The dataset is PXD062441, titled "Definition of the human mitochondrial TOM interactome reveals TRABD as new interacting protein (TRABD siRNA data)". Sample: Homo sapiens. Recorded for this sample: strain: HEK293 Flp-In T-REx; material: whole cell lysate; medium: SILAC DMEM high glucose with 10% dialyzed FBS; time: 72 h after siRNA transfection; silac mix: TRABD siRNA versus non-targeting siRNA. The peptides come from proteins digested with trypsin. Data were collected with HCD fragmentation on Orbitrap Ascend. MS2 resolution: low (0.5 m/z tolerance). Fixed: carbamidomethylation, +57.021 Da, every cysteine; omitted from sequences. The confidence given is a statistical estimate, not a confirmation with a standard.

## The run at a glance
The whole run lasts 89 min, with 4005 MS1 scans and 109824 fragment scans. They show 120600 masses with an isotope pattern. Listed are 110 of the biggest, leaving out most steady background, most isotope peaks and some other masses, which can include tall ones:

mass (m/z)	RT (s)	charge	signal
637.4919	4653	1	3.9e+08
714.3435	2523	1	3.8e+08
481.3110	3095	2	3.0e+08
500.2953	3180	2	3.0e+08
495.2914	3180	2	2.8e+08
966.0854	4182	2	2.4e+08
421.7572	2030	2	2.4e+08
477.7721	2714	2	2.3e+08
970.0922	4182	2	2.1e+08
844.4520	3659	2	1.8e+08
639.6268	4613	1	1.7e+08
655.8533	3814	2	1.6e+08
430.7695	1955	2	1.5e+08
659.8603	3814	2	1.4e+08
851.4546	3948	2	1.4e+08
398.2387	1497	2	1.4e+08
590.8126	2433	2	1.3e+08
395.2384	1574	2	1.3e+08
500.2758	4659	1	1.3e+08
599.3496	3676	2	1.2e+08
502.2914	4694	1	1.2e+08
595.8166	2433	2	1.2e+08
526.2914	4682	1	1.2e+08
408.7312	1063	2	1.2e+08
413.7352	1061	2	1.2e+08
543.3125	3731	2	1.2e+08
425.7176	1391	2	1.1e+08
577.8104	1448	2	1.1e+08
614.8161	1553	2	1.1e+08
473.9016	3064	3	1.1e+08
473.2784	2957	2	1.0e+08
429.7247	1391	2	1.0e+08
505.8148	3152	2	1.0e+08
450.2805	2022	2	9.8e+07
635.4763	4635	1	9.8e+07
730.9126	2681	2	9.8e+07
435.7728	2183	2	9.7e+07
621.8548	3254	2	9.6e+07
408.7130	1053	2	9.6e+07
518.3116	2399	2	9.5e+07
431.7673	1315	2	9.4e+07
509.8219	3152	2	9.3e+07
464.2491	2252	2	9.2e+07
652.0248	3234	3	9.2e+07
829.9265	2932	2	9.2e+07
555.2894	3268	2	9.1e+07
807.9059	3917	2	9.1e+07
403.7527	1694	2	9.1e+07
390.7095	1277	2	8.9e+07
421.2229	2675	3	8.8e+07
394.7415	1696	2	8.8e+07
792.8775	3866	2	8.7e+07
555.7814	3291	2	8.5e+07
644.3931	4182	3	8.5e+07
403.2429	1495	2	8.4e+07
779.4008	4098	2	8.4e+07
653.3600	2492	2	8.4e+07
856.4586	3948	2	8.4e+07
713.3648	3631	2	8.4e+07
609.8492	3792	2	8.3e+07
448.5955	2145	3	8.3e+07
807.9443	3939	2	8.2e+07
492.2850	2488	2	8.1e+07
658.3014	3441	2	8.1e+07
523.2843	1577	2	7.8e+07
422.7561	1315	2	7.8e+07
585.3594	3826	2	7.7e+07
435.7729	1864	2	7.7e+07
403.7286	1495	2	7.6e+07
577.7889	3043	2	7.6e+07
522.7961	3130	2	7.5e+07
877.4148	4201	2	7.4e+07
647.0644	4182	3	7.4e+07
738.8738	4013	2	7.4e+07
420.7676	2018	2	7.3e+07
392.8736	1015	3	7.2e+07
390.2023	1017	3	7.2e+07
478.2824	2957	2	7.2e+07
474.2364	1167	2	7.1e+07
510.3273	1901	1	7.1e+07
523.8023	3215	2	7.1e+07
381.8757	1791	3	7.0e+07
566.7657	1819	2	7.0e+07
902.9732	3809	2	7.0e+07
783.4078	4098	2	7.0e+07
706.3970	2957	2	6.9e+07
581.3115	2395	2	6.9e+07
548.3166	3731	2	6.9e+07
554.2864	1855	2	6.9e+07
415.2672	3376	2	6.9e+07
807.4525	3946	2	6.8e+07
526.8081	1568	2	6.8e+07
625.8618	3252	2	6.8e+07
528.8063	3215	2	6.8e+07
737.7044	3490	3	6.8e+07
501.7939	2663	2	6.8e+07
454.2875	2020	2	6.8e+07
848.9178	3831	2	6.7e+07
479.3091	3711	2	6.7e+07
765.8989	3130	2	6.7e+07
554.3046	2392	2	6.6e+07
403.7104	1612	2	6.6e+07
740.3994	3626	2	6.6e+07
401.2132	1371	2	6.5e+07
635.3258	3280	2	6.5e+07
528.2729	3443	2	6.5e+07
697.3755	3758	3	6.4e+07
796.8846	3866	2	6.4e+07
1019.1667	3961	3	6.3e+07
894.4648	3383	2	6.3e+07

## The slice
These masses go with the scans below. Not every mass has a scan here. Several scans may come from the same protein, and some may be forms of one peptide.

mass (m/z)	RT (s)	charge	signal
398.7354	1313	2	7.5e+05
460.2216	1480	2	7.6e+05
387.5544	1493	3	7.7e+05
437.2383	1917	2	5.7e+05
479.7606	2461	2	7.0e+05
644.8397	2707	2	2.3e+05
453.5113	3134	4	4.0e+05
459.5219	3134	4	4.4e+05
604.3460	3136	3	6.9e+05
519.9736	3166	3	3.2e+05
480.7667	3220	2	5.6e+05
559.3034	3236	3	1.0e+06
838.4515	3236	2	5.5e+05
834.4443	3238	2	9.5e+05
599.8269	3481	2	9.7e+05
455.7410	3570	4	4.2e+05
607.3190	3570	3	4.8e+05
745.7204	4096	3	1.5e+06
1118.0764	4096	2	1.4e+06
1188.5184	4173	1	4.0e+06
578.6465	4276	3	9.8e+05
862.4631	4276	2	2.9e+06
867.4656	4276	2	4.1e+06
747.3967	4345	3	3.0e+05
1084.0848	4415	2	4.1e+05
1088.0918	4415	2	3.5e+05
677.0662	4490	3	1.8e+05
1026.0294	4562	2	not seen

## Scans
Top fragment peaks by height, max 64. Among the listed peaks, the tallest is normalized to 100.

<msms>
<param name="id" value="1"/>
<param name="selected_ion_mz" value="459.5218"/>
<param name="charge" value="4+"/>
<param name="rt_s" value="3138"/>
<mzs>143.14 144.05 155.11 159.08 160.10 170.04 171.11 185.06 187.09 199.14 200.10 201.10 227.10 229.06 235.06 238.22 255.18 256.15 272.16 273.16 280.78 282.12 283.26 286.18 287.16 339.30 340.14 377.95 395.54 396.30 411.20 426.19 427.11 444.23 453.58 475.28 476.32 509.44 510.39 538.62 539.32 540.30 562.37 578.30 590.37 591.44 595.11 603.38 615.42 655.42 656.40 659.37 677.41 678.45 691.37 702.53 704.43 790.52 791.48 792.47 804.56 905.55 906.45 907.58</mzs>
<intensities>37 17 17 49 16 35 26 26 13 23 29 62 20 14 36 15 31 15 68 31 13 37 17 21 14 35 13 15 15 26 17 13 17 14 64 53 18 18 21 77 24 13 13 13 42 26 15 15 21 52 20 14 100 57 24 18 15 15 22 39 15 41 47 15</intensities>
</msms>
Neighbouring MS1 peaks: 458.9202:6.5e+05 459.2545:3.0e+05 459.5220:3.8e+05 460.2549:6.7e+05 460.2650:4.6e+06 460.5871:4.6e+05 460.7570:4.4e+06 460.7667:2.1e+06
Marked peaks: 155.11 -> y1 +K(+8) | 426.19 -> y4 +GTI | 562.37 -> y5 +K(+8) | 677.41 -> y6 +D | 339.30 -> y6^2+ | 792.47 -> y7 +D | 905.55 -> y8 +I | 453.58 -> y8^2+ | 229.06 -> b2 +DL | 590.37 -> b5 +K(+8)PQ | 704.43 -> b6 +N | 659.37 -> y6-H2O | 201.10 -> a2 | 444.23 -> b4-H2O or y8-H2O^2+ | 678.45 -> y6 isotope
Assignment: DLK(+8)PQNLLIDDK(+8)GTIK(+8)
Estimated confidence: 0.98
From: Cyclin-dependent kinase 1 (CDK1, P06493)

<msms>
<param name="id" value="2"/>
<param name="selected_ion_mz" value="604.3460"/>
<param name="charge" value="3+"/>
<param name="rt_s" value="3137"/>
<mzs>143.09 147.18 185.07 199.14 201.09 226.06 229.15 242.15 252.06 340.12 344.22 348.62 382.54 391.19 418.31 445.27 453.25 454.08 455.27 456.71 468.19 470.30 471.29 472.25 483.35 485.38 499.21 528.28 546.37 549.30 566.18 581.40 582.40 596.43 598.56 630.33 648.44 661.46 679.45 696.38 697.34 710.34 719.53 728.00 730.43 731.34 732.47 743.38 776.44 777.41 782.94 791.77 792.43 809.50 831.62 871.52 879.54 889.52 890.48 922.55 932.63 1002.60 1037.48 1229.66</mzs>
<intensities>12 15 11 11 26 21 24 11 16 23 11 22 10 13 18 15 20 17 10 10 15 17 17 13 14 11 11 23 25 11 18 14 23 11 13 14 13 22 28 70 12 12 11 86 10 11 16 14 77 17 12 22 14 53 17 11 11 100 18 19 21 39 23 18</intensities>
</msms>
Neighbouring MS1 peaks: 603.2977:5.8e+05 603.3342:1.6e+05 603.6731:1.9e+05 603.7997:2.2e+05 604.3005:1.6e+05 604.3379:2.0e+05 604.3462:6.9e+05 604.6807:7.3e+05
Marked peaks: 147.18 -> y1 +K | 418.31 -> y4 +GTI | 546.37 -> y5 +K | 661.46 -> y6 +D | 776.44 -> y7 +D | 889.52 -> y8 +I | 445.27 -> y8^2+ | 1002.60 -> y9 +L | 1229.66 -> y11 +NL | 728.00 -> y13^2+ +PQ | 229.15 -> b2 +DL | 582.40 -> b5 +KPQ | 696.38 -> b6 +N | 348.62 -> b6^2+ | 809.50 -> b7 +L | 922.55 -> b8 +L | 344.22 -> y3-NH3 | 871.52 -> y8-H2O | 679.45 -> y12^2+ or b6-NH3 | 792.43 -> b7-NH3 or y14^2+ | 598.56 -> p-H2O^3+ | 777.41 -> y7 isotope | 890.48 -> y8 isotope
Assignment: DLKPQNLLIDDKGTIK
Estimated confidence: 0.99
From: Cyclin-dependent kinase 1 (CDK1, P06493)

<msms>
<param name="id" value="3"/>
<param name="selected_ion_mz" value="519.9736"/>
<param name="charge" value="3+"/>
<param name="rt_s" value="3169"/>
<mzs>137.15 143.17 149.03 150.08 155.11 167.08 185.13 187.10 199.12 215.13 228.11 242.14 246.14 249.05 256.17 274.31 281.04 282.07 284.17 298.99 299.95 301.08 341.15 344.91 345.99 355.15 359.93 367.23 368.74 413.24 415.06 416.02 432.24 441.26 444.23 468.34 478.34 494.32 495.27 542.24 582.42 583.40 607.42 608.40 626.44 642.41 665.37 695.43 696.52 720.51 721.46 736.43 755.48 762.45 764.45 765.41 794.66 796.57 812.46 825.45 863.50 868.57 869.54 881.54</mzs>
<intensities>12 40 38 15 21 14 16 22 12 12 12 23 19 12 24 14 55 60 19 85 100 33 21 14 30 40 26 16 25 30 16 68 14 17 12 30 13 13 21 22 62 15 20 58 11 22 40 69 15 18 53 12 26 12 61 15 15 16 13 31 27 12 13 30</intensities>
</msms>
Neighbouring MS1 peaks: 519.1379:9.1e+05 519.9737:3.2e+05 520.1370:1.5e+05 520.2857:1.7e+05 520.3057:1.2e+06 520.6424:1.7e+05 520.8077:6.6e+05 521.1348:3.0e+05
Marked peaks: 185.13 -> y1 +R(+10) | 242.14 -> y2 +G | 355.15 -> y3 +I | 468.34 -> y4 +L | 582.42 -> y5 +N | 695.43 -> y6 +I | 794.66 -> y7 +V | 199.12 -> b2 +VV | 665.37 -> b6 | 764.45 -> b7 +V | 863.50 -> b8 +V | 432.24 -> b8^2+ | 583.40 -> y5 isotope | 696.52 -> y6 isotope | 765.41 -> b7 isotope
Assignment: VVQHSNVVINLIGR(+10)
Estimated confidence: 0.99
From: NADH dehydrogenase [ubiquinone] 1 alpha subcomplex subunit 9, mitochondrial (NDUFA9, Q16795)

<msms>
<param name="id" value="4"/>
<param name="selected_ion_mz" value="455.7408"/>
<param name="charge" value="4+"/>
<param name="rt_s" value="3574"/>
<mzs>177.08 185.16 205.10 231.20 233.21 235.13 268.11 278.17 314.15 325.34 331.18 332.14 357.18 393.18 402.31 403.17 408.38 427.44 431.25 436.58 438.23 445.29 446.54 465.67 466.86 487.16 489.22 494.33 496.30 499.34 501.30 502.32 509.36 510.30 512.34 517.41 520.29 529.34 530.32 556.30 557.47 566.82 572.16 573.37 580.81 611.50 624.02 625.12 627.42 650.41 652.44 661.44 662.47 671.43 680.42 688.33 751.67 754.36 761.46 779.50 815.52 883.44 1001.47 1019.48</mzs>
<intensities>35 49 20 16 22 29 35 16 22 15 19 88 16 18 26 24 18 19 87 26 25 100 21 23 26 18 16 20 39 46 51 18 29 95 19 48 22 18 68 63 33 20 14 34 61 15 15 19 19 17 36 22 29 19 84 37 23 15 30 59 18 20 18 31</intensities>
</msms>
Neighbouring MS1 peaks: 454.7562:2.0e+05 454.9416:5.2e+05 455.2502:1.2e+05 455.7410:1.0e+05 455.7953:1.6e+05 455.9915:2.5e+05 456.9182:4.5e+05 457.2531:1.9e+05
Marked peaks: 185.16 -> y1 +R(+10) | 332.14 -> y2 +F | 445.29 -> y3 +L | 573.37 -> y4 +Q | 465.67 -> y7^2+ +EID | 509.36 -> y8^2+ +S | 494.33 -> b4 | 402.31 -> b7^2+ +HGD | 1019.48 -> b9 +SE | 510.30 -> b9^2+ | 314.15 -> y2-H2O | 393.18 -> b7-H2O^2+ | 1001.47 -> b9-H2O | 566.82 -> b10^2+ or y9^2+ | 688.33 -> y5 or b6
Assignment: K(+8)PLFHGDSEIDQLFR(+10)
Estimated confidence: 0.99
From: Cyclin-dependent kinase 1 (CDK1, P06493)

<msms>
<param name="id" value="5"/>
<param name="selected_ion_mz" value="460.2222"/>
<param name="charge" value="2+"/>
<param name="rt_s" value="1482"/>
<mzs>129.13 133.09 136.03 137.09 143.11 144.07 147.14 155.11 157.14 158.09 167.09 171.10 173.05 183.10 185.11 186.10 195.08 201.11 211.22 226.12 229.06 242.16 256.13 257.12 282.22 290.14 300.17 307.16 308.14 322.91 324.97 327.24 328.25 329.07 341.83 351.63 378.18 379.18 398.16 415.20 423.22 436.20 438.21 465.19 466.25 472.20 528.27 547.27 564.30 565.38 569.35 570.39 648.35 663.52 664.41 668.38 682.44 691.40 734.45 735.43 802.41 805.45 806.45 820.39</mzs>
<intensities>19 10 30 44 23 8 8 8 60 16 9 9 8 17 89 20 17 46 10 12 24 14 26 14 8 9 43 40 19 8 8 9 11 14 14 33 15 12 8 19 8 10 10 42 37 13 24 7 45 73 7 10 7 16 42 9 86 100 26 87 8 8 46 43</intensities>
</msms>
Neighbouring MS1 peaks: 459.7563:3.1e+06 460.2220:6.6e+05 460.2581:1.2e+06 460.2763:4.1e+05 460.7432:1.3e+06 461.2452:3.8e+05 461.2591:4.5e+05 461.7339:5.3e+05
Marked peaks: 185.11 -> y1 +R(+10) | 300.17 -> y2 +D | 415.20 -> y3 +D | 528.27 -> y4 +L | 691.40 -> y5 +Y | 820.39 -> y6 +E | 229.06 -> b2 +VE | 735.43 -> b6 | 167.09 -> y1-H2O | 398.16 -> y3-NH3 | 802.41 -> y6-H2O | 211.22 -> b2-H2O | 201.11 -> a2 | 136.03 -> Imm-Y
Assignment: VEYLDDR(+10)
Estimated confidence: 0.99
From: Cellular tumor antigen p53 (TP53, P04637)

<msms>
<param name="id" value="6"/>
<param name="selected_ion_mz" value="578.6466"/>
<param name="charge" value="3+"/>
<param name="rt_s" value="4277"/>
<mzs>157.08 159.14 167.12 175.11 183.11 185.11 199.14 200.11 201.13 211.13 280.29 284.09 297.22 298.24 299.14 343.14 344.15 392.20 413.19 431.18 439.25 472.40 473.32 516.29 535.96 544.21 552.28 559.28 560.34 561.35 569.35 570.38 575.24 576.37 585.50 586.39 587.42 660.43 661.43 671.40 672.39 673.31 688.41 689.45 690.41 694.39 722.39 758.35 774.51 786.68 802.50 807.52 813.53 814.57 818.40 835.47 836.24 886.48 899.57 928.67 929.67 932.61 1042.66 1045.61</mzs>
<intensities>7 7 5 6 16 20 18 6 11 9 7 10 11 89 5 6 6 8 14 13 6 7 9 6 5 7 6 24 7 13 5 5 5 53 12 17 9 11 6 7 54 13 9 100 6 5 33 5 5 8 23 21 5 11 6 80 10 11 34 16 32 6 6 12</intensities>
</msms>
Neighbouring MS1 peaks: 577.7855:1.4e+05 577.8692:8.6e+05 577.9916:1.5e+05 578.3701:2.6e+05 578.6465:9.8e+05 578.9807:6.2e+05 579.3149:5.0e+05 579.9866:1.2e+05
Marked peaks: 185.11 -> y1 +R(+10) | 298.24 -> y2 +I | 413.19 -> y3 +D | 576.37 -> y4 +Y | 689.45 -> y5 +I | 802.50 -> y6 +I | 899.57 -> y7 +P | 211.13 -> b2 +IP | 199.14 -> b3^2+ +W | 544.21 -> b4 +F | 672.39 -> b5 +Q | 835.47 -> b6 +Y | 932.61 -> b7 +P | 1045.61 -> b8 +I | 167.12 -> y1-H2O | 280.29 -> y2-H2O | 559.28 -> y4-NH3 | 671.40 -> y5-H2O | 660.43 -> y10-H2O^2+ | 818.40 -> b6-NH3 | 183.11 -> a2 | 516.29 -> a4 | 159.14 -> Imm-W | 560.34 -> y4-NH3 isotope | 673.31 -> b5 isotope | 690.41 -> y5 isotope
Assignment: IPWFQYPIIYDIR(+10)
Estimated confidence: 0.99
From: Prohibitin-2 (PHB2, Q99623)

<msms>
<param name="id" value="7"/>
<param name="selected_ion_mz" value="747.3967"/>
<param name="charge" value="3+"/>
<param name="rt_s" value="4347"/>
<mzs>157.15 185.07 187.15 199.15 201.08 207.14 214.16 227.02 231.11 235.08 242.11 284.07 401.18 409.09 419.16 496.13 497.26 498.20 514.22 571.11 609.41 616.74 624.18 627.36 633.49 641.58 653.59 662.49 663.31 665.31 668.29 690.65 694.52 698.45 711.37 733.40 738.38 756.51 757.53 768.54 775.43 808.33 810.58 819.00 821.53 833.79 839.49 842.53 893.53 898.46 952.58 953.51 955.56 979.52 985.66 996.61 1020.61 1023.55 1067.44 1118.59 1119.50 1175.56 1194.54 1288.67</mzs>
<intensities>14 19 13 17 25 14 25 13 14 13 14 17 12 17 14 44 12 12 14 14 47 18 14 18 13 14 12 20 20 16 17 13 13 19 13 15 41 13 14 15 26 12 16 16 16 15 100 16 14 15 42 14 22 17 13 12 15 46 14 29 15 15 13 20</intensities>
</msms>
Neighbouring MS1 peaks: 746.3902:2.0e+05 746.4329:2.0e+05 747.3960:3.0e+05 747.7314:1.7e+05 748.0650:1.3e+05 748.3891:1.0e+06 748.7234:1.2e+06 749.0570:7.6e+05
Marked peaks: 409.09 -> y3 +FSR | 496.13 -> y4 +S | 738.38 -> y6 +EL | 839.49 -> y7 +T | 952.58 -> y8 +I | 1023.55 -> y9 +A | 733.40 -> y13^2+ | 662.49 -> b6 | 775.43 -> b7 +I | 1118.59 -> b10 +LDD | 1288.67 -> b12 +VA | 157.15 -> y1-H2O | 609.41 -> y5 or b11^2+ | 497.26 -> y4 isotope | 953.51 -> y8 isotope | 1119.50 -> b10 isotope
Assignment: AKDFSLILDDVAITELSFSR
Estimated confidence: 0.99
From: Prohibitin-2 (PHB2, Q99623)

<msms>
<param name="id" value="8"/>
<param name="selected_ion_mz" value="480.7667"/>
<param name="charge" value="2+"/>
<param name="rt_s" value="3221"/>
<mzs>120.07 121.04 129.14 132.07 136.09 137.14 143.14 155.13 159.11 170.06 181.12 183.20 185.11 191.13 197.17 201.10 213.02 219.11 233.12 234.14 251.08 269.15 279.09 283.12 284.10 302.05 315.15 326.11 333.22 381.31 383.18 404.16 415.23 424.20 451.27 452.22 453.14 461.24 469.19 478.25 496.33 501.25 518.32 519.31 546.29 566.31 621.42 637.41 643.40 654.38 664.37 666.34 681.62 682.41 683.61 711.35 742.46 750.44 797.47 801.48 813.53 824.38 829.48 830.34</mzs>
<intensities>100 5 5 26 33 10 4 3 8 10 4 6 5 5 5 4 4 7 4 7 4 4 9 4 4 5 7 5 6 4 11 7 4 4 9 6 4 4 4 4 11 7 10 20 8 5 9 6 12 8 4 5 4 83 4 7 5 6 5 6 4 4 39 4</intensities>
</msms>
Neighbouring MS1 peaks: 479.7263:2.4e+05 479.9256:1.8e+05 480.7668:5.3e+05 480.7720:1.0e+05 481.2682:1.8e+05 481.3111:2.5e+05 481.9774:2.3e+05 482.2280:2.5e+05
Marked peaks: 132.07 -> y1 +L | 279.09 -> y2 +F | 824.38 -> y7 | 234.14 -> b2 +K(+8)P | 333.22 -> b3 +V | 404.16 -> b4 +A | 519.31 -> b5 +D | 682.41 -> b6 +Y | 829.48 -> b7 +F | 424.20 -> y3-H2O | 315.15 -> b3-H2O | 501.25 -> b5-H2O | 664.37 -> b6-H2O | 654.38 -> a6 | 120.07 -> Imm-F | 136.09 -> Imm-Y | 683.61 -> b6 isotope | 830.34 -> b7 isotope
Assignment: K(+8)PVADYFL
Estimated confidence: 0.99
From: Serine/threonine-protein phosphatase 4 catalytic subunit (PPP4C, P60510)

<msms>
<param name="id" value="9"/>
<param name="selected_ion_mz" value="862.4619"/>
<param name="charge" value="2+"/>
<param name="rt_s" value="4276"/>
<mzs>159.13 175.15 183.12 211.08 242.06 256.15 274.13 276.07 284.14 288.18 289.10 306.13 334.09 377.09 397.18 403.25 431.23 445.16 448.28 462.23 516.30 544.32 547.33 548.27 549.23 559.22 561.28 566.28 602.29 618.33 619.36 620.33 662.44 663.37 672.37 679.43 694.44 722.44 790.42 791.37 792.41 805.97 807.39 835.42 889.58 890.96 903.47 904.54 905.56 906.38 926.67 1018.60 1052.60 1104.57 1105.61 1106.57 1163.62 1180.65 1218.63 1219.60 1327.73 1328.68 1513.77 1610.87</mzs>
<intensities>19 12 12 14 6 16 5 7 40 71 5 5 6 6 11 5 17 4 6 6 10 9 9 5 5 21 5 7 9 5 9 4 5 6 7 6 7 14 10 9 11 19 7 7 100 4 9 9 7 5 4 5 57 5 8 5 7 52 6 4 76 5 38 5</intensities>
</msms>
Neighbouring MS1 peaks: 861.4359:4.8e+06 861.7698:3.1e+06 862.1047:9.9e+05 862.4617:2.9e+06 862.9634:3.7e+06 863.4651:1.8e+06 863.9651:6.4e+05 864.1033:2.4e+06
Compared with scan 6, the neutral mass is about 10.01 Da lighter. The peaks in common include scan 6's b2, b4, b5 and b6. Shifted by that mass: scan 6's y1 to 175.15, y2 to 288.18, y3 to 403.25, y4 to 566.28, y5 to 679.43.
Marked peaks: 175.15 -> y1 +R | 288.18 -> y2 +I | 403.25 -> y3 +D | 566.28 -> y4 +Y | 679.43 -> y5 +I | 792.41 -> y6 +I | 889.58 -> y7 +P | 1052.60 -> y8 +Y | 1180.65 -> y9 +Q | 1327.73 -> y10 +F | 1513.77 -> y11 +W | 1610.87 -> y12 +P | 805.97 -> y12^2+ | 211.08 -> b2 +IP | 397.18 -> b3 +W | 544.32 -> b4 +F | 672.37 -> b5 +Q | 835.42 -> b6 +Y | 549.23 -> y4-NH3 | 662.44 -> y5-NH3 | 1163.62 -> y9-NH3 | 183.12 -> a2 | 516.30 -> a4 | 807.39 -> a6 | 159.13 -> Imm-W | 1328.68 -> y10 isotope
Assignment: IPWFQYPIIYDIR
Estimated confidence: 0.99
From: Prohibitin-2 (PHB2, Q99623)

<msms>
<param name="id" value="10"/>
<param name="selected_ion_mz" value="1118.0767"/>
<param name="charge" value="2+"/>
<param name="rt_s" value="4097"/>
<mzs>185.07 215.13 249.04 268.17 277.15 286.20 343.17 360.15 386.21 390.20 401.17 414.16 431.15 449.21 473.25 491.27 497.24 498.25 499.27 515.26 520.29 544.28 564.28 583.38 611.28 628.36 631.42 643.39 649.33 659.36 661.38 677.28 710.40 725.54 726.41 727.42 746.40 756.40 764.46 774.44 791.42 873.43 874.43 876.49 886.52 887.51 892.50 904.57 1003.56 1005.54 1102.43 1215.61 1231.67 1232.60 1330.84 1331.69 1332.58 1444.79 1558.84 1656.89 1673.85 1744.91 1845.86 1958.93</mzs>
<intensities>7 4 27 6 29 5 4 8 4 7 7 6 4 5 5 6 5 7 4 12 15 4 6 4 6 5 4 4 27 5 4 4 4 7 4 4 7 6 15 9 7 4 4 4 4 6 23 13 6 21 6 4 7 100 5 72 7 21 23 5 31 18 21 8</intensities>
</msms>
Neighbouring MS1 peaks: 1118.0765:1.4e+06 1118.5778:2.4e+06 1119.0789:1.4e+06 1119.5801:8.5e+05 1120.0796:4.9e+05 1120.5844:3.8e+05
Marked peaks: 185.07 -> y1 +R(+10) | 286.20 -> y2 +T | 520.29 -> y4 +SF | 649.33 -> y5 +E | 764.46 -> y6 +D | 892.50 -> y7 +Q | 1005.54 -> y8 +L | 1232.60 -> y10 +LN | 1331.69 -> y11 +V | 1444.79 -> y12 +L | 1558.84 -> y13 +N | 1673.85 -> y14 +D | 1744.91 -> y15 +A | 1845.86 -> y16 +T | 1958.93 -> y17 +L | 277.15 -> b2 +IY | 390.20 -> b3 +L | 491.27 -> b4 +T | 677.28 -> b6 +AD | 791.42 -> b7 +N | 904.57 -> b8 +L | 1003.56 -> b9 +V | 268.17 -> y2-H2O | 631.42 -> y5-H2O | 746.40 -> y6-H2O | 874.43 -> y7-H2O | 1102.43 -> y9-NH3 | 1215.61 -> y10-NH3 | 1656.89 -> y14-NH3 | 473.25 -> b4-H2O | 544.28 -> b5-H2O | 659.36 -> b6-H2O | 774.44 -> b7-NH3 | 886.52 -> b8-H2O | 887.51 -> b8-NH3 | 249.04 -> a2 | 876.49 -> a8 | 1332.58 -> y11 isotope
Assignment: IYLTADNLVLNLQDESFTR(+10)
Estimated confidence: 0.99
From: Prohibitin-2 (PHB2, Q99623)

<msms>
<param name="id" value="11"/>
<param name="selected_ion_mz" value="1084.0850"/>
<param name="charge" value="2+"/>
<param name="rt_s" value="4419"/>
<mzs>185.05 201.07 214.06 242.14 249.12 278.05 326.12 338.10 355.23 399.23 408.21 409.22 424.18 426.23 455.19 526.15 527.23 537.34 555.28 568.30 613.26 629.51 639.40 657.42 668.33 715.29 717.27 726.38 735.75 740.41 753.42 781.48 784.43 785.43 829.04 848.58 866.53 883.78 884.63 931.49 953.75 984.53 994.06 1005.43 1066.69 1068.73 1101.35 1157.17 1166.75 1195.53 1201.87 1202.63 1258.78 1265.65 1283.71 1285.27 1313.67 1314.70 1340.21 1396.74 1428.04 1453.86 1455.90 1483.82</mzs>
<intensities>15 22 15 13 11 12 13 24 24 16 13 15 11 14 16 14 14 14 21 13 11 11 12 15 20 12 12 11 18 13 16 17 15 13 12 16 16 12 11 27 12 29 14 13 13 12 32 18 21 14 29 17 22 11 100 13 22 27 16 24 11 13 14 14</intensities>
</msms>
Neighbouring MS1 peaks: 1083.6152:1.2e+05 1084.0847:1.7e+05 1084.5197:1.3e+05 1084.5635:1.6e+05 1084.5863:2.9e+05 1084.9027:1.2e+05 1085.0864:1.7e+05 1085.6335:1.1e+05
Marked peaks: 740.41 -> y6 | 984.53 -> y8 +PF | 1283.71 -> y11 +PTT | 1396.74 -> y12 +L | 1483.82 -> y13 +S | 242.14 -> b2 +QL | 355.23 -> b3 +L | 426.23 -> b4 +A | 555.28 -> b5 +E | 1265.65 -> y11-H2O | 338.10 -> b3-NH3 | 408.21 -> b4-H2O | 409.22 -> b4-NH3 | 537.34 -> b5-H2O | 753.42 -> b7-H2O | 866.53 -> b8-H2O | 214.06 -> a2 | 527.23 -> a5
Assignment: QLLAEESLPTTPFYFILGK
Estimated confidence: 0.99
From: WD repeat-containing protein 75 (WDR75, Q8IWA0)

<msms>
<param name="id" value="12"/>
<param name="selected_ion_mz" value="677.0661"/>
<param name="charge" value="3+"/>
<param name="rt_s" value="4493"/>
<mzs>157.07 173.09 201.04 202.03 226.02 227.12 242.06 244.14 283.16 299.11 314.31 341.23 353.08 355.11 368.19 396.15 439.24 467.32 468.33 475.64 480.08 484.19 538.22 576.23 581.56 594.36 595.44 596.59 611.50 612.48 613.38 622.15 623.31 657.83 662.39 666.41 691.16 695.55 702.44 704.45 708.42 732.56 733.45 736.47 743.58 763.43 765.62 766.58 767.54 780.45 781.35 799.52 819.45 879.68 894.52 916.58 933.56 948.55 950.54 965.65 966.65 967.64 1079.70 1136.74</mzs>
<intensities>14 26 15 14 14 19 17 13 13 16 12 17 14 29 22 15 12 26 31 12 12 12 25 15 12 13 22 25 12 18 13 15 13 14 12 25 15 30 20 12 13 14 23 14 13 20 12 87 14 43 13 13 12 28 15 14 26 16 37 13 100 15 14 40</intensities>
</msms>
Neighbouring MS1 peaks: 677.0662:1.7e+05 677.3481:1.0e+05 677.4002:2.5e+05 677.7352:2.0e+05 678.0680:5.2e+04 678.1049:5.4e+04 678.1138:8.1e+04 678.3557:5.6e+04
Marked peaks: 242.06 -> y2 +SK(+8) | 468.33 -> y4 +LL | 581.56 -> y5 +L | 695.55 -> y6 +N | 766.58 -> y7 +A | 879.68 -> y8 +L | 966.65 -> y9 +S | 1079.70 -> y10 +I | 1136.74 -> y11 +G | 283.16 -> b3 +GPQ | 467.32 -> b5 +LA | 666.41 -> b7 +AQ | 780.45 -> b8 +N | 950.54 -> b10 +LG | 894.52 -> b18^2+ | 763.43 -> b8-NH3 | 767.54 -> y7 isotope | 781.35 -> b8 isotope | 967.64 -> y9 isotope
Assignment: GPQLAAQNLGISLANLLLSK(+8)
Estimated confidence: 0.98
From: Porphobilinogen deaminase (HMBS, P08397)

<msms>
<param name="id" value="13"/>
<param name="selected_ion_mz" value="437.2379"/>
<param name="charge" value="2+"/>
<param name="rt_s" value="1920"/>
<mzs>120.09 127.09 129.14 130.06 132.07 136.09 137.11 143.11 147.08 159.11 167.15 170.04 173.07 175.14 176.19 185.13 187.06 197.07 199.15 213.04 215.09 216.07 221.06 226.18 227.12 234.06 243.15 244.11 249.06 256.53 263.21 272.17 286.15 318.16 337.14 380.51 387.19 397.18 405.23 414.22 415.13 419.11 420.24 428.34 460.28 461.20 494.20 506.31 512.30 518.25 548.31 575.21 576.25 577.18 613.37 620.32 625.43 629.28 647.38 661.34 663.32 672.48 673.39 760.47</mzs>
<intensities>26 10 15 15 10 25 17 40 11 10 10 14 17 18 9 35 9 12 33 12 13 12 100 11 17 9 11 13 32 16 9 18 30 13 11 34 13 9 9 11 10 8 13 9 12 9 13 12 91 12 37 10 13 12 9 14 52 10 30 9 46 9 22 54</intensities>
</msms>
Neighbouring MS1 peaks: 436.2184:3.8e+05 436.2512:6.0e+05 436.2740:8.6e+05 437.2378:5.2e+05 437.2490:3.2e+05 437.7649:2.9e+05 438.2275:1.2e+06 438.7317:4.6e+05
Marked peaks: 185.13 -> y1 +R(+10) | 286.15 -> y2 +T | 512.30 -> y4 +PE | 625.43 -> y5 +L | 249.06 -> b2 +TF | 167.15 -> y1-H2O | 397.18 -> y3-H2O | 221.06 -> a2 | 428.34 -> p-H2O^2+ | 120.09 -> Imm-F
Assignment: TFLPETR(+10)
Estimated confidence: 0.99
From: Protein ecdysoneless homolog (ECD, O95905)

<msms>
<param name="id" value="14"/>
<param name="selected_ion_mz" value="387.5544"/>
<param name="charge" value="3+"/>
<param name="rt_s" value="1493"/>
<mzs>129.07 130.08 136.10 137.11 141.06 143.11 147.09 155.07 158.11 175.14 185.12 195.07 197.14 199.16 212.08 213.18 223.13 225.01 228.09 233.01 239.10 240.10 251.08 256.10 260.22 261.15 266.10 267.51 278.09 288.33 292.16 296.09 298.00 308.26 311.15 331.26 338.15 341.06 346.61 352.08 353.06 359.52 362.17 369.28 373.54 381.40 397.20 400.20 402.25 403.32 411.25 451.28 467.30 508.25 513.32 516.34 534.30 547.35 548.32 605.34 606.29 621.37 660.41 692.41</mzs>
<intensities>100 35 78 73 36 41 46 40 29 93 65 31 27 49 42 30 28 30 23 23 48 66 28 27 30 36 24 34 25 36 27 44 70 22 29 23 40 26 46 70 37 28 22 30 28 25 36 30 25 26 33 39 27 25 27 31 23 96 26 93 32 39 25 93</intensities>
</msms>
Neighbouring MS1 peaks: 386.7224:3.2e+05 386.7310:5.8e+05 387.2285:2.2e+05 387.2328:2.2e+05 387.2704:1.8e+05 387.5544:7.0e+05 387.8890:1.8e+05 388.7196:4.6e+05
Marked peaks: 155.07 -> y1 +K(+8) | 397.20 -> y3 +LE | 534.30 -> y4 +H | 621.37 -> y5 +S | 311.15 -> y5^2+ | 692.41 -> y6 +A | 346.61 -> y6^2+ | 266.10 -> y2-H2O
Assignment: QQLVASHLEK(+8)
Estimated confidence: 0.99
From: Dynactin subunit 2 (DCTN2, Q13561)

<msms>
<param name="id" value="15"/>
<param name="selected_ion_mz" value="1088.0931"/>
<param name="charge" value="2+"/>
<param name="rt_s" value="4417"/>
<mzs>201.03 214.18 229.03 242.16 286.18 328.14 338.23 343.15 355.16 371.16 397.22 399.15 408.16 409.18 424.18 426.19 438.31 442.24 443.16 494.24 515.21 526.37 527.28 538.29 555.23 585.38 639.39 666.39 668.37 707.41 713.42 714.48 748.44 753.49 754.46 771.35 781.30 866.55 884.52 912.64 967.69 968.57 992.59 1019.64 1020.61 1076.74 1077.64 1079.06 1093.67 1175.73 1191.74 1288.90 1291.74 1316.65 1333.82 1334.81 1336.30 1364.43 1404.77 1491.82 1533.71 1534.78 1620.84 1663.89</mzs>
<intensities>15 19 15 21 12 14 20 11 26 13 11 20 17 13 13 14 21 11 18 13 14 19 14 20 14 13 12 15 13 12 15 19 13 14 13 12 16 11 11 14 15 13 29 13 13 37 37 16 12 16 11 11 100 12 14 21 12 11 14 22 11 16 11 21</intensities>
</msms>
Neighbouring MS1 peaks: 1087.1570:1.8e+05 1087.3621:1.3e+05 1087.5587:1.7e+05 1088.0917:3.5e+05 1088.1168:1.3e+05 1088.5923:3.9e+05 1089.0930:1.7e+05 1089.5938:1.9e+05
Relative to scan 11, this peptide measures about 8.02 Da heavier. Recurring here: scan 11's b2, b3, b4 and b5. Moved by the same mass: scan 11's y6 to 748.44, y8 to 992.59, y11 to 1291.74, y12 to 1404.77, y13 to 1491.82.
Marked peaks: 438.31 -> y4 | 585.38 -> y5 +F | 748.44 -> y6 +Y | 992.59 -> y8 +PF | 1093.67 -> y9 +T | 1291.74 -> y11 +PT | 1404.77 -> y12 +L | 1491.82 -> y13 +S | 1620.84 -> y14 +E | 967.69 -> y17^2+ +LAE | 242.16 -> b2 +QL | 355.16 -> b3 +L | 426.19 -> b4 +A | 555.23 -> b5 +E | 771.35 -> b7 +ES | 884.52 -> b8 +L | 338.23 -> b3-NH3 | 538.29 -> b5-NH3 | 666.39 -> b6-H2O | 214.18 -> a2 | 866.55 -> b8-H2O or y15-H2O^2+ | 1079.06 -> p-H2O^2+
Assignment: QLLAEESLPTTPFYFILGK(+8)
Estimated confidence: 0.99
From: WD repeat-containing protein 75 (WDR75, Q8IWA0)

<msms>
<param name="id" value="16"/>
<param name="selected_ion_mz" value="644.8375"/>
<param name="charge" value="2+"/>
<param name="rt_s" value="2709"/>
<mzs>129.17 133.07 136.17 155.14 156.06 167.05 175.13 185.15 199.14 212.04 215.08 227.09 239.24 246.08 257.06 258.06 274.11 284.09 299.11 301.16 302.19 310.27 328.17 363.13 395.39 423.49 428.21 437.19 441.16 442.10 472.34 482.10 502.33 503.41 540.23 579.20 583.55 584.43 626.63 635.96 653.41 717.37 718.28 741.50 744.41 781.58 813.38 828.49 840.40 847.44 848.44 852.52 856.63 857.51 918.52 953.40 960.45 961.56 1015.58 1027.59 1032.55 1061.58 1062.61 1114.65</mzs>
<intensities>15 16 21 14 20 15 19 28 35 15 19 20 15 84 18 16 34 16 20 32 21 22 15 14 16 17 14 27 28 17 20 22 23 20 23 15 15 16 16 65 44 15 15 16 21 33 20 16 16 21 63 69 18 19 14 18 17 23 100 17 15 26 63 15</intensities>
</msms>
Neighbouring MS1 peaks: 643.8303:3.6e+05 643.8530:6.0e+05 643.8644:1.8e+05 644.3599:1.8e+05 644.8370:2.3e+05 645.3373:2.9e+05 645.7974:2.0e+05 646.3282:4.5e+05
Marked peaks: 185.15 -> y1 +R(+10) | 441.16 -> y3 +QQ | 540.23 -> y4 +V | 653.41 -> y5 +L | 781.58 -> y6 +Q | 852.52 -> y7 +A | 1015.58 -> y8 +Y | 274.11 -> b2 +CL | 437.19 -> b3 +Y | 848.44 -> b7 | 167.05 -> y1-H2O | 133.07 -> a1 | 246.08 -> a2 | 635.96 -> p-H2O^2+ | 136.17 -> Imm-Y
Assignment: CLYAQLVQQR(+10)
Estimated confidence: 0.99
From: Protein ecdysoneless homolog (ECD, O95905)

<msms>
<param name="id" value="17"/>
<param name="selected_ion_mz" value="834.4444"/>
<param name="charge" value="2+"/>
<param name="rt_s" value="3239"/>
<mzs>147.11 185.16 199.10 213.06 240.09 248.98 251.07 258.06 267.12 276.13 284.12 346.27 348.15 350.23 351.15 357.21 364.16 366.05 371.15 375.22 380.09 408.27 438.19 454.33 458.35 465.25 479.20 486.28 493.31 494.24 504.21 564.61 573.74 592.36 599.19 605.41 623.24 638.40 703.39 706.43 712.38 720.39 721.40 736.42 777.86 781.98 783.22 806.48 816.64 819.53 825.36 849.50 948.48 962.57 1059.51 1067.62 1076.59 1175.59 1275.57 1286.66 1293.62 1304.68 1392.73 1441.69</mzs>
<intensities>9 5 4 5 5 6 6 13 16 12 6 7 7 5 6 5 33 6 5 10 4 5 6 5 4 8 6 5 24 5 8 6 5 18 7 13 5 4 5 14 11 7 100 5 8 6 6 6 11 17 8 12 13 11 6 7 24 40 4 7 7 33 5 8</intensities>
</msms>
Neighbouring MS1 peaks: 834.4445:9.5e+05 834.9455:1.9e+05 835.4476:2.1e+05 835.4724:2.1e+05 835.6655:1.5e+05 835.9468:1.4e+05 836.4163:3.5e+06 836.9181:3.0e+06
Marked peaks: 147.11 -> y1 +K | 276.13 -> y2 +E | 375.22 -> y3 +V | 504.21 -> y4 +E | 605.41 -> y5 +T | 706.43 -> y6 +T | 819.53 -> y7 +L | 948.48 -> y8 +E | 1076.59 -> y9 +Q | 1175.59 -> y10 +V | 1304.68 -> y11 +E | 1441.69 -> y12 +H | 721.40 -> y12^2+ | 777.86 -> y13^2+ +L | 364.16 -> b3 +LLH | 493.31 -> b4 +E | 592.36 -> b5 +V | 720.39 -> b6 +Q | 849.50 -> b7 +E | 962.57 -> b8 +L | 1293.62 -> b11 +TTE | 1392.73 -> b12 +V | 258.06 -> y2-H2O | 357.21 -> y3-H2O | 486.28 -> y4-H2O | 1059.51 -> y9-NH3 | 1286.66 -> y11-H2O | 712.38 -> y12-H2O^2+ | 346.27 -> b3-H2O | 703.39 -> b6-NH3 | 199.10 -> a2 | 465.25 -> a4 | 494.24 -> b4 isotope
Assignment: LLHEVQELTTEVEK
Estimated confidence: 0.99
From: Dynactin subunit 2 (DCTN2, Q13561)

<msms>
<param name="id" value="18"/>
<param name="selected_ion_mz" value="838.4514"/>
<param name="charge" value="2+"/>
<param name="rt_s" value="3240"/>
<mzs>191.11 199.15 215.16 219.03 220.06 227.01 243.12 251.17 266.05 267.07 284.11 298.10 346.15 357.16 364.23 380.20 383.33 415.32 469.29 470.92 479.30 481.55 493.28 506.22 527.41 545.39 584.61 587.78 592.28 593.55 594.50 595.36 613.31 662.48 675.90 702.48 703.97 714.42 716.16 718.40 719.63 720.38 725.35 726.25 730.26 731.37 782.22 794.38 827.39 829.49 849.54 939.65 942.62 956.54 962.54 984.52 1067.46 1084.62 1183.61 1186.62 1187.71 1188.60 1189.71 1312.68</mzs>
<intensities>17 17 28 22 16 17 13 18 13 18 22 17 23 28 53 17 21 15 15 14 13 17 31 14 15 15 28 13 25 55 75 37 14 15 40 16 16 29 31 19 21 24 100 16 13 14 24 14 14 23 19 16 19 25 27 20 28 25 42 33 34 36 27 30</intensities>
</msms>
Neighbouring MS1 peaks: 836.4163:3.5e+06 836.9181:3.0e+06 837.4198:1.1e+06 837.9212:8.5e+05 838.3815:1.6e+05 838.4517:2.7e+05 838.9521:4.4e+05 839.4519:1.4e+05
Compared with scan 17, the neutral mass is about 8.01 Da heavier. Shared peaks include scan 17's b3, b4, b6, b7 and b8. Shifted by that mass: that scan's y2 to 284.11, y3 to 383.33, y5 to 613.31, y6 to 714.42, y7 to 827.39.
Marked peaks: 284.11 -> y2 +EK(+8) | 383.33 -> y3 +V | 613.31 -> y5 +TE | 714.42 -> y6 +T | 827.39 -> y7 +L | 956.54 -> y8 +E | 1084.62 -> y9 +Q | 1183.61 -> y10 +V | 1312.68 -> y11 +E | 725.35 -> y12^2+ +H | 364.23 -> b3 +LLH | 493.28 -> b4 +E | 720.38 -> b6 +VQ | 849.54 -> b7 +E | 962.54 -> b8 +L | 346.15 -> b3-H2O | 702.48 -> b6-H2O | 199.15 -> a2 | 592.28 -> b5 or y10^2+ | 829.49 -> p-H2O^2+
Assignment: LLHEVQELTTEVEK(+8)
Estimated confidence: 0.99
From: Dynactin subunit 2 (DCTN2, Q13561)

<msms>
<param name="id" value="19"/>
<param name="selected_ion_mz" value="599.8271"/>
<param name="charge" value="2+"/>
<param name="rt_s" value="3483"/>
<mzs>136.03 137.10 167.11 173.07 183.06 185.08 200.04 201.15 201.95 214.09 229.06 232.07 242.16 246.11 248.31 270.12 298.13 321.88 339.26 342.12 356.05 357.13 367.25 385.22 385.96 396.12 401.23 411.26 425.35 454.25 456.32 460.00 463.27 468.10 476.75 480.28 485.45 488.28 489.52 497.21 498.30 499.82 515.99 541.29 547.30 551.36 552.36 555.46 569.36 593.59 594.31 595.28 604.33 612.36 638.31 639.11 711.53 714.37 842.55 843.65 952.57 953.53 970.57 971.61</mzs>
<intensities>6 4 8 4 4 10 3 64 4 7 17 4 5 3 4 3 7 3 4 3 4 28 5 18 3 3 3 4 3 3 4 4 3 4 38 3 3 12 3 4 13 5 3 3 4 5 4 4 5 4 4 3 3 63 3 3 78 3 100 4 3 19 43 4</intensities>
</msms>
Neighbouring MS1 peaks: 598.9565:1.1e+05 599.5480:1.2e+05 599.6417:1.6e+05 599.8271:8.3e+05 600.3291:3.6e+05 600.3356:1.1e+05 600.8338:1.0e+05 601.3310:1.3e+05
Marked peaks: 185.08 -> y1 +R(+10) | 298.13 -> y2 +L | 385.22 -> y3 +S | 498.30 -> y4 +I | 612.36 -> y5 +N | 711.53 -> y6 +V | 842.55 -> y7 +M | 970.57 -> y8 +Q | 229.06 -> b2 +DL | 357.13 -> b3 +Q | 488.28 -> b4 +M | 167.11 -> y1-H2O | 367.25 -> y3-H2O | 480.28 -> y4-H2O | 594.31 -> y5-H2O | 952.57 -> y8-H2O | 953.53 -> y8-NH3 | 476.75 -> y8-H2O^2+ | 201.15 -> a2 | 843.65 -> y7 isotope | 971.61 -> y8 isotope
Assignment: DLQMVNISLR(+10)
Estimated confidence: 0.99
From: Prohibitin-2 (PHB2, Q99623)

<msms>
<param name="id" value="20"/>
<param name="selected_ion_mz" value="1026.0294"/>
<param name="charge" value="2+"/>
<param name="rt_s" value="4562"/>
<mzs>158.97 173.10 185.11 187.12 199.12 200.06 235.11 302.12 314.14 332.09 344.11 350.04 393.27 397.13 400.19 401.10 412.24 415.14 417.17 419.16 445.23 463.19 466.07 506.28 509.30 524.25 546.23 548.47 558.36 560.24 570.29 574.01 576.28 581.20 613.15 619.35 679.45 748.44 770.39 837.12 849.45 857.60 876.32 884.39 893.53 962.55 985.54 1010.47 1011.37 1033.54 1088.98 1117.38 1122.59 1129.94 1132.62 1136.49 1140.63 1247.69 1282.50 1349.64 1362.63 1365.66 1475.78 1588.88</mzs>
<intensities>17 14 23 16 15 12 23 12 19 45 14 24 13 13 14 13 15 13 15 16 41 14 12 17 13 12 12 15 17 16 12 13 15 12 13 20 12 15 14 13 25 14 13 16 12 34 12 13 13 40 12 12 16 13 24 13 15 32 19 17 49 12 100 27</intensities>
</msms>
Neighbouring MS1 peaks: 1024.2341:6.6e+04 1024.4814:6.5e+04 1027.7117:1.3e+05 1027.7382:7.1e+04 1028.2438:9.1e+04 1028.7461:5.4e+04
Marked peaks: 185.11 -> y1 +R(+10) | 419.16 -> y3 +FS | 506.28 -> y4 +S | 619.35 -> y5 +L | 748.44 -> y6 +E | 849.45 -> y7 +T | 962.55 -> y8 +I | 1033.54 -> y9 +A | 1132.62 -> y10 +V | 1247.69 -> y11 +D | 1362.63 -> y12 +D | 1475.78 -> y13 +L | 1588.88 -> y14 +I | 350.04 -> b3 +DFS | 463.19 -> b4 +L | 576.28 -> b5 +I | 332.09 -> b3-H2O | 445.23 -> b4-H2O | 558.36 -> b5-H2O | 235.11 -> a2
Assignment: DFSLILDDVAITELSFSR(+10)
Estimated confidence: 0.99
From: Prohibitin-2 (PHB2, Q99623)

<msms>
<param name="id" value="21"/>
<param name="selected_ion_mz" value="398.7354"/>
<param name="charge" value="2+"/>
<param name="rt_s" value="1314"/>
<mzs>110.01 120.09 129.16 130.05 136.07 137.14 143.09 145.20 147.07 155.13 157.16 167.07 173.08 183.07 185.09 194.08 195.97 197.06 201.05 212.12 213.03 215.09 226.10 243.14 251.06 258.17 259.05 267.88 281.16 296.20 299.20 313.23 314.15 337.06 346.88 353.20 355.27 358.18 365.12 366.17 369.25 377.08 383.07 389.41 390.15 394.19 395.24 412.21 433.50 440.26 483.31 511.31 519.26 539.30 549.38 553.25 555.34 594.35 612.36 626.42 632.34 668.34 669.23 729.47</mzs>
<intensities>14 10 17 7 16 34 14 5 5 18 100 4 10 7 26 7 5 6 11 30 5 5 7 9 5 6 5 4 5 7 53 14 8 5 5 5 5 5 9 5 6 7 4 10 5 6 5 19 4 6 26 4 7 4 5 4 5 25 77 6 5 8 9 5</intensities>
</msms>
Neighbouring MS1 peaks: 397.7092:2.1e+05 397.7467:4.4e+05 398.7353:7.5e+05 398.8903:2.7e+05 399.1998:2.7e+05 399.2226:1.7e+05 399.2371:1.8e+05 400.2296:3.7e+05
Marked peaks: 155.13 -> y1 +K(+8) | 212.12 -> y2 +G | 299.20 -> y3 +S | 412.21 -> y4 +L | 483.31 -> y5 +A | 612.36 -> y6 +E | 185.09 -> b2 +AI | 314.15 -> b3 +E | 137.14 -> y1-H2O | 194.08 -> y2-H2O | 281.16 -> y3-H2O | 394.19 -> y4-H2O | 594.35 -> y6-H2O | 167.07 -> b2-H2O | 296.20 -> b3-H2O | 157.16 -> a2
Assignment: AIEALSGK(+8)
Estimated confidence: 0.99
From: Insulin-like growth factor 2 mRNA-binding protein 3 (IGF2BP3, O00425)

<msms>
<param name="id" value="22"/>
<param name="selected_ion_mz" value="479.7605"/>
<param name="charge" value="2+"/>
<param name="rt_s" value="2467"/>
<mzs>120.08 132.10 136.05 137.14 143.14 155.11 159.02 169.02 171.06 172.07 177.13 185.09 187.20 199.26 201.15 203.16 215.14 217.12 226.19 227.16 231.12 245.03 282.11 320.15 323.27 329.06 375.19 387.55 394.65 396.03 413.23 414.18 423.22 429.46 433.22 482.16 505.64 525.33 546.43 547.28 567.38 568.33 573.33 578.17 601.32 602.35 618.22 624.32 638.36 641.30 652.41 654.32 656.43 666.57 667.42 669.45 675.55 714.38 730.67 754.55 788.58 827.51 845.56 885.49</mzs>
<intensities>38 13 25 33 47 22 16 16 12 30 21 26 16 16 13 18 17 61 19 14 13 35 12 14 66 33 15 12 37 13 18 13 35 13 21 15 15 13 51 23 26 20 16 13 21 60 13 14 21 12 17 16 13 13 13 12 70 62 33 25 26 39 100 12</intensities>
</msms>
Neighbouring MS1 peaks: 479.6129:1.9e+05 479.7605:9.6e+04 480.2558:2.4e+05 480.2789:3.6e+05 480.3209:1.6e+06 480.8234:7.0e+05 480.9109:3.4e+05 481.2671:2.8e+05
Marked peaks: 155.11 -> y1 +K(+8) | 226.19 -> y2 +A | 323.27 -> y3 +P | 601.32 -> y5 +YD | 714.38 -> y6 +I | 827.51 -> y7 +L | 245.03 -> b2 +ML | 137.14 -> y1-H2O | 618.22 -> b5-H2O | 217.12 -> a2 | 136.05 -> Imm-Y
Assignment: MLIYDPAK(+8)
Estimated confidence: 0.99
From: Cyclin-dependent kinase 1 (CDK1, P06493)

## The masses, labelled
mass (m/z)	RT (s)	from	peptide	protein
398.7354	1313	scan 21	AIEALSGK(+8)	IGF2BP3
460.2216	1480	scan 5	VEYLDDR(+10)	TP53
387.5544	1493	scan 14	QQLVASHLEK(+8)	DCTN2
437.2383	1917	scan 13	TFLPETR(+10)	ECD
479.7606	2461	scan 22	MLIYDPAK(+8)	CDK1
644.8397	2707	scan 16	CLYAQLVQQR(+10)	ECD
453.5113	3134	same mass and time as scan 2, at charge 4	DLKPQNLLIDDKGTIK	CDK1
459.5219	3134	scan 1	DLK(+8)PQNLLIDDK(+8)GTIK(+8)	CDK1
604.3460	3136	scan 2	DLKPQNLLIDDKGTIK	CDK1
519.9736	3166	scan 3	VVQHSNVVINLIGR(+10)	NDUFA9
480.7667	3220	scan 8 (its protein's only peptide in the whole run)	K(+8)PVADYFL	PPP4C (rests on one peptide)
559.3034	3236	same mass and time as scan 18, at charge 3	LLHEVQELTTEVEK(+8)	DCTN2
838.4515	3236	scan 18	LLHEVQELTTEVEK(+8)	DCTN2
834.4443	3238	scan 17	LLHEVQELTTEVEK	DCTN2
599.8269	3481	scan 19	DLQMVNISLR(+10)	PHB2
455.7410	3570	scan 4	K(+8)PLFHGDSEIDQLFR(+10)	CDK1
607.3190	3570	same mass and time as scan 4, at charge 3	K(+8)PLFHGDSEIDQLFR(+10)	CDK1
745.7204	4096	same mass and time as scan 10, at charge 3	IYLTADNLVLNLQDESFTR(+10)	PHB2
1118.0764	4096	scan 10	IYLTADNLVLNLQDESFTR(+10)	PHB2
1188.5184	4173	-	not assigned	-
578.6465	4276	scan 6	IPWFQYPIIYDIR(+10)	PHB2
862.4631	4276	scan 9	IPWFQYPIIYDIR	PHB2
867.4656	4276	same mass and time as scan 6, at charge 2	IPWFQYPIIYDIR(+10)	PHB2
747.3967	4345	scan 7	AKDFSLILDDVAITELSFSR	PHB2
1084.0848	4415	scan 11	QLLAEESLPTTPFYFILGK	WDR75
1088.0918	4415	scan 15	QLLAEESLPTTPFYFILGK(+8)	WDR75
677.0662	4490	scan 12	GPQLAAQNLGISLANLLLSK(+8)	HMBS
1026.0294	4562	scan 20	DFSLILDDVAITELSFSR(+10)	PHB2

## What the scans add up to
- Scans 1, 2, 4 and 22: 3 peptides of Cyclin-dependent kinase 1 (CDK1, P06493). These scans cover residues 128-143, 201-215 and 267-274 of its 297 residues.
- Scans 6, 7, 9, 10, 19 and 20: 5 peptides of Prohibitin-2 (PHB2, Q99623). These scans cover residues 72-84, 98-107, 172-191 and 271-289 of its 299 residues.
- Scans 13 and 16: 2 peptides of Protein ecdysoneless homolog (ECD, O95905). These scans cover residues 251-257 and 267-276 of its 644 residues.
- Scans 14, 17 and 18: 2 peptides of Dynactin subunit 2 (DCTN2, Q13561). These scans cover residues 106-119 and 147-156 of its 401 residues.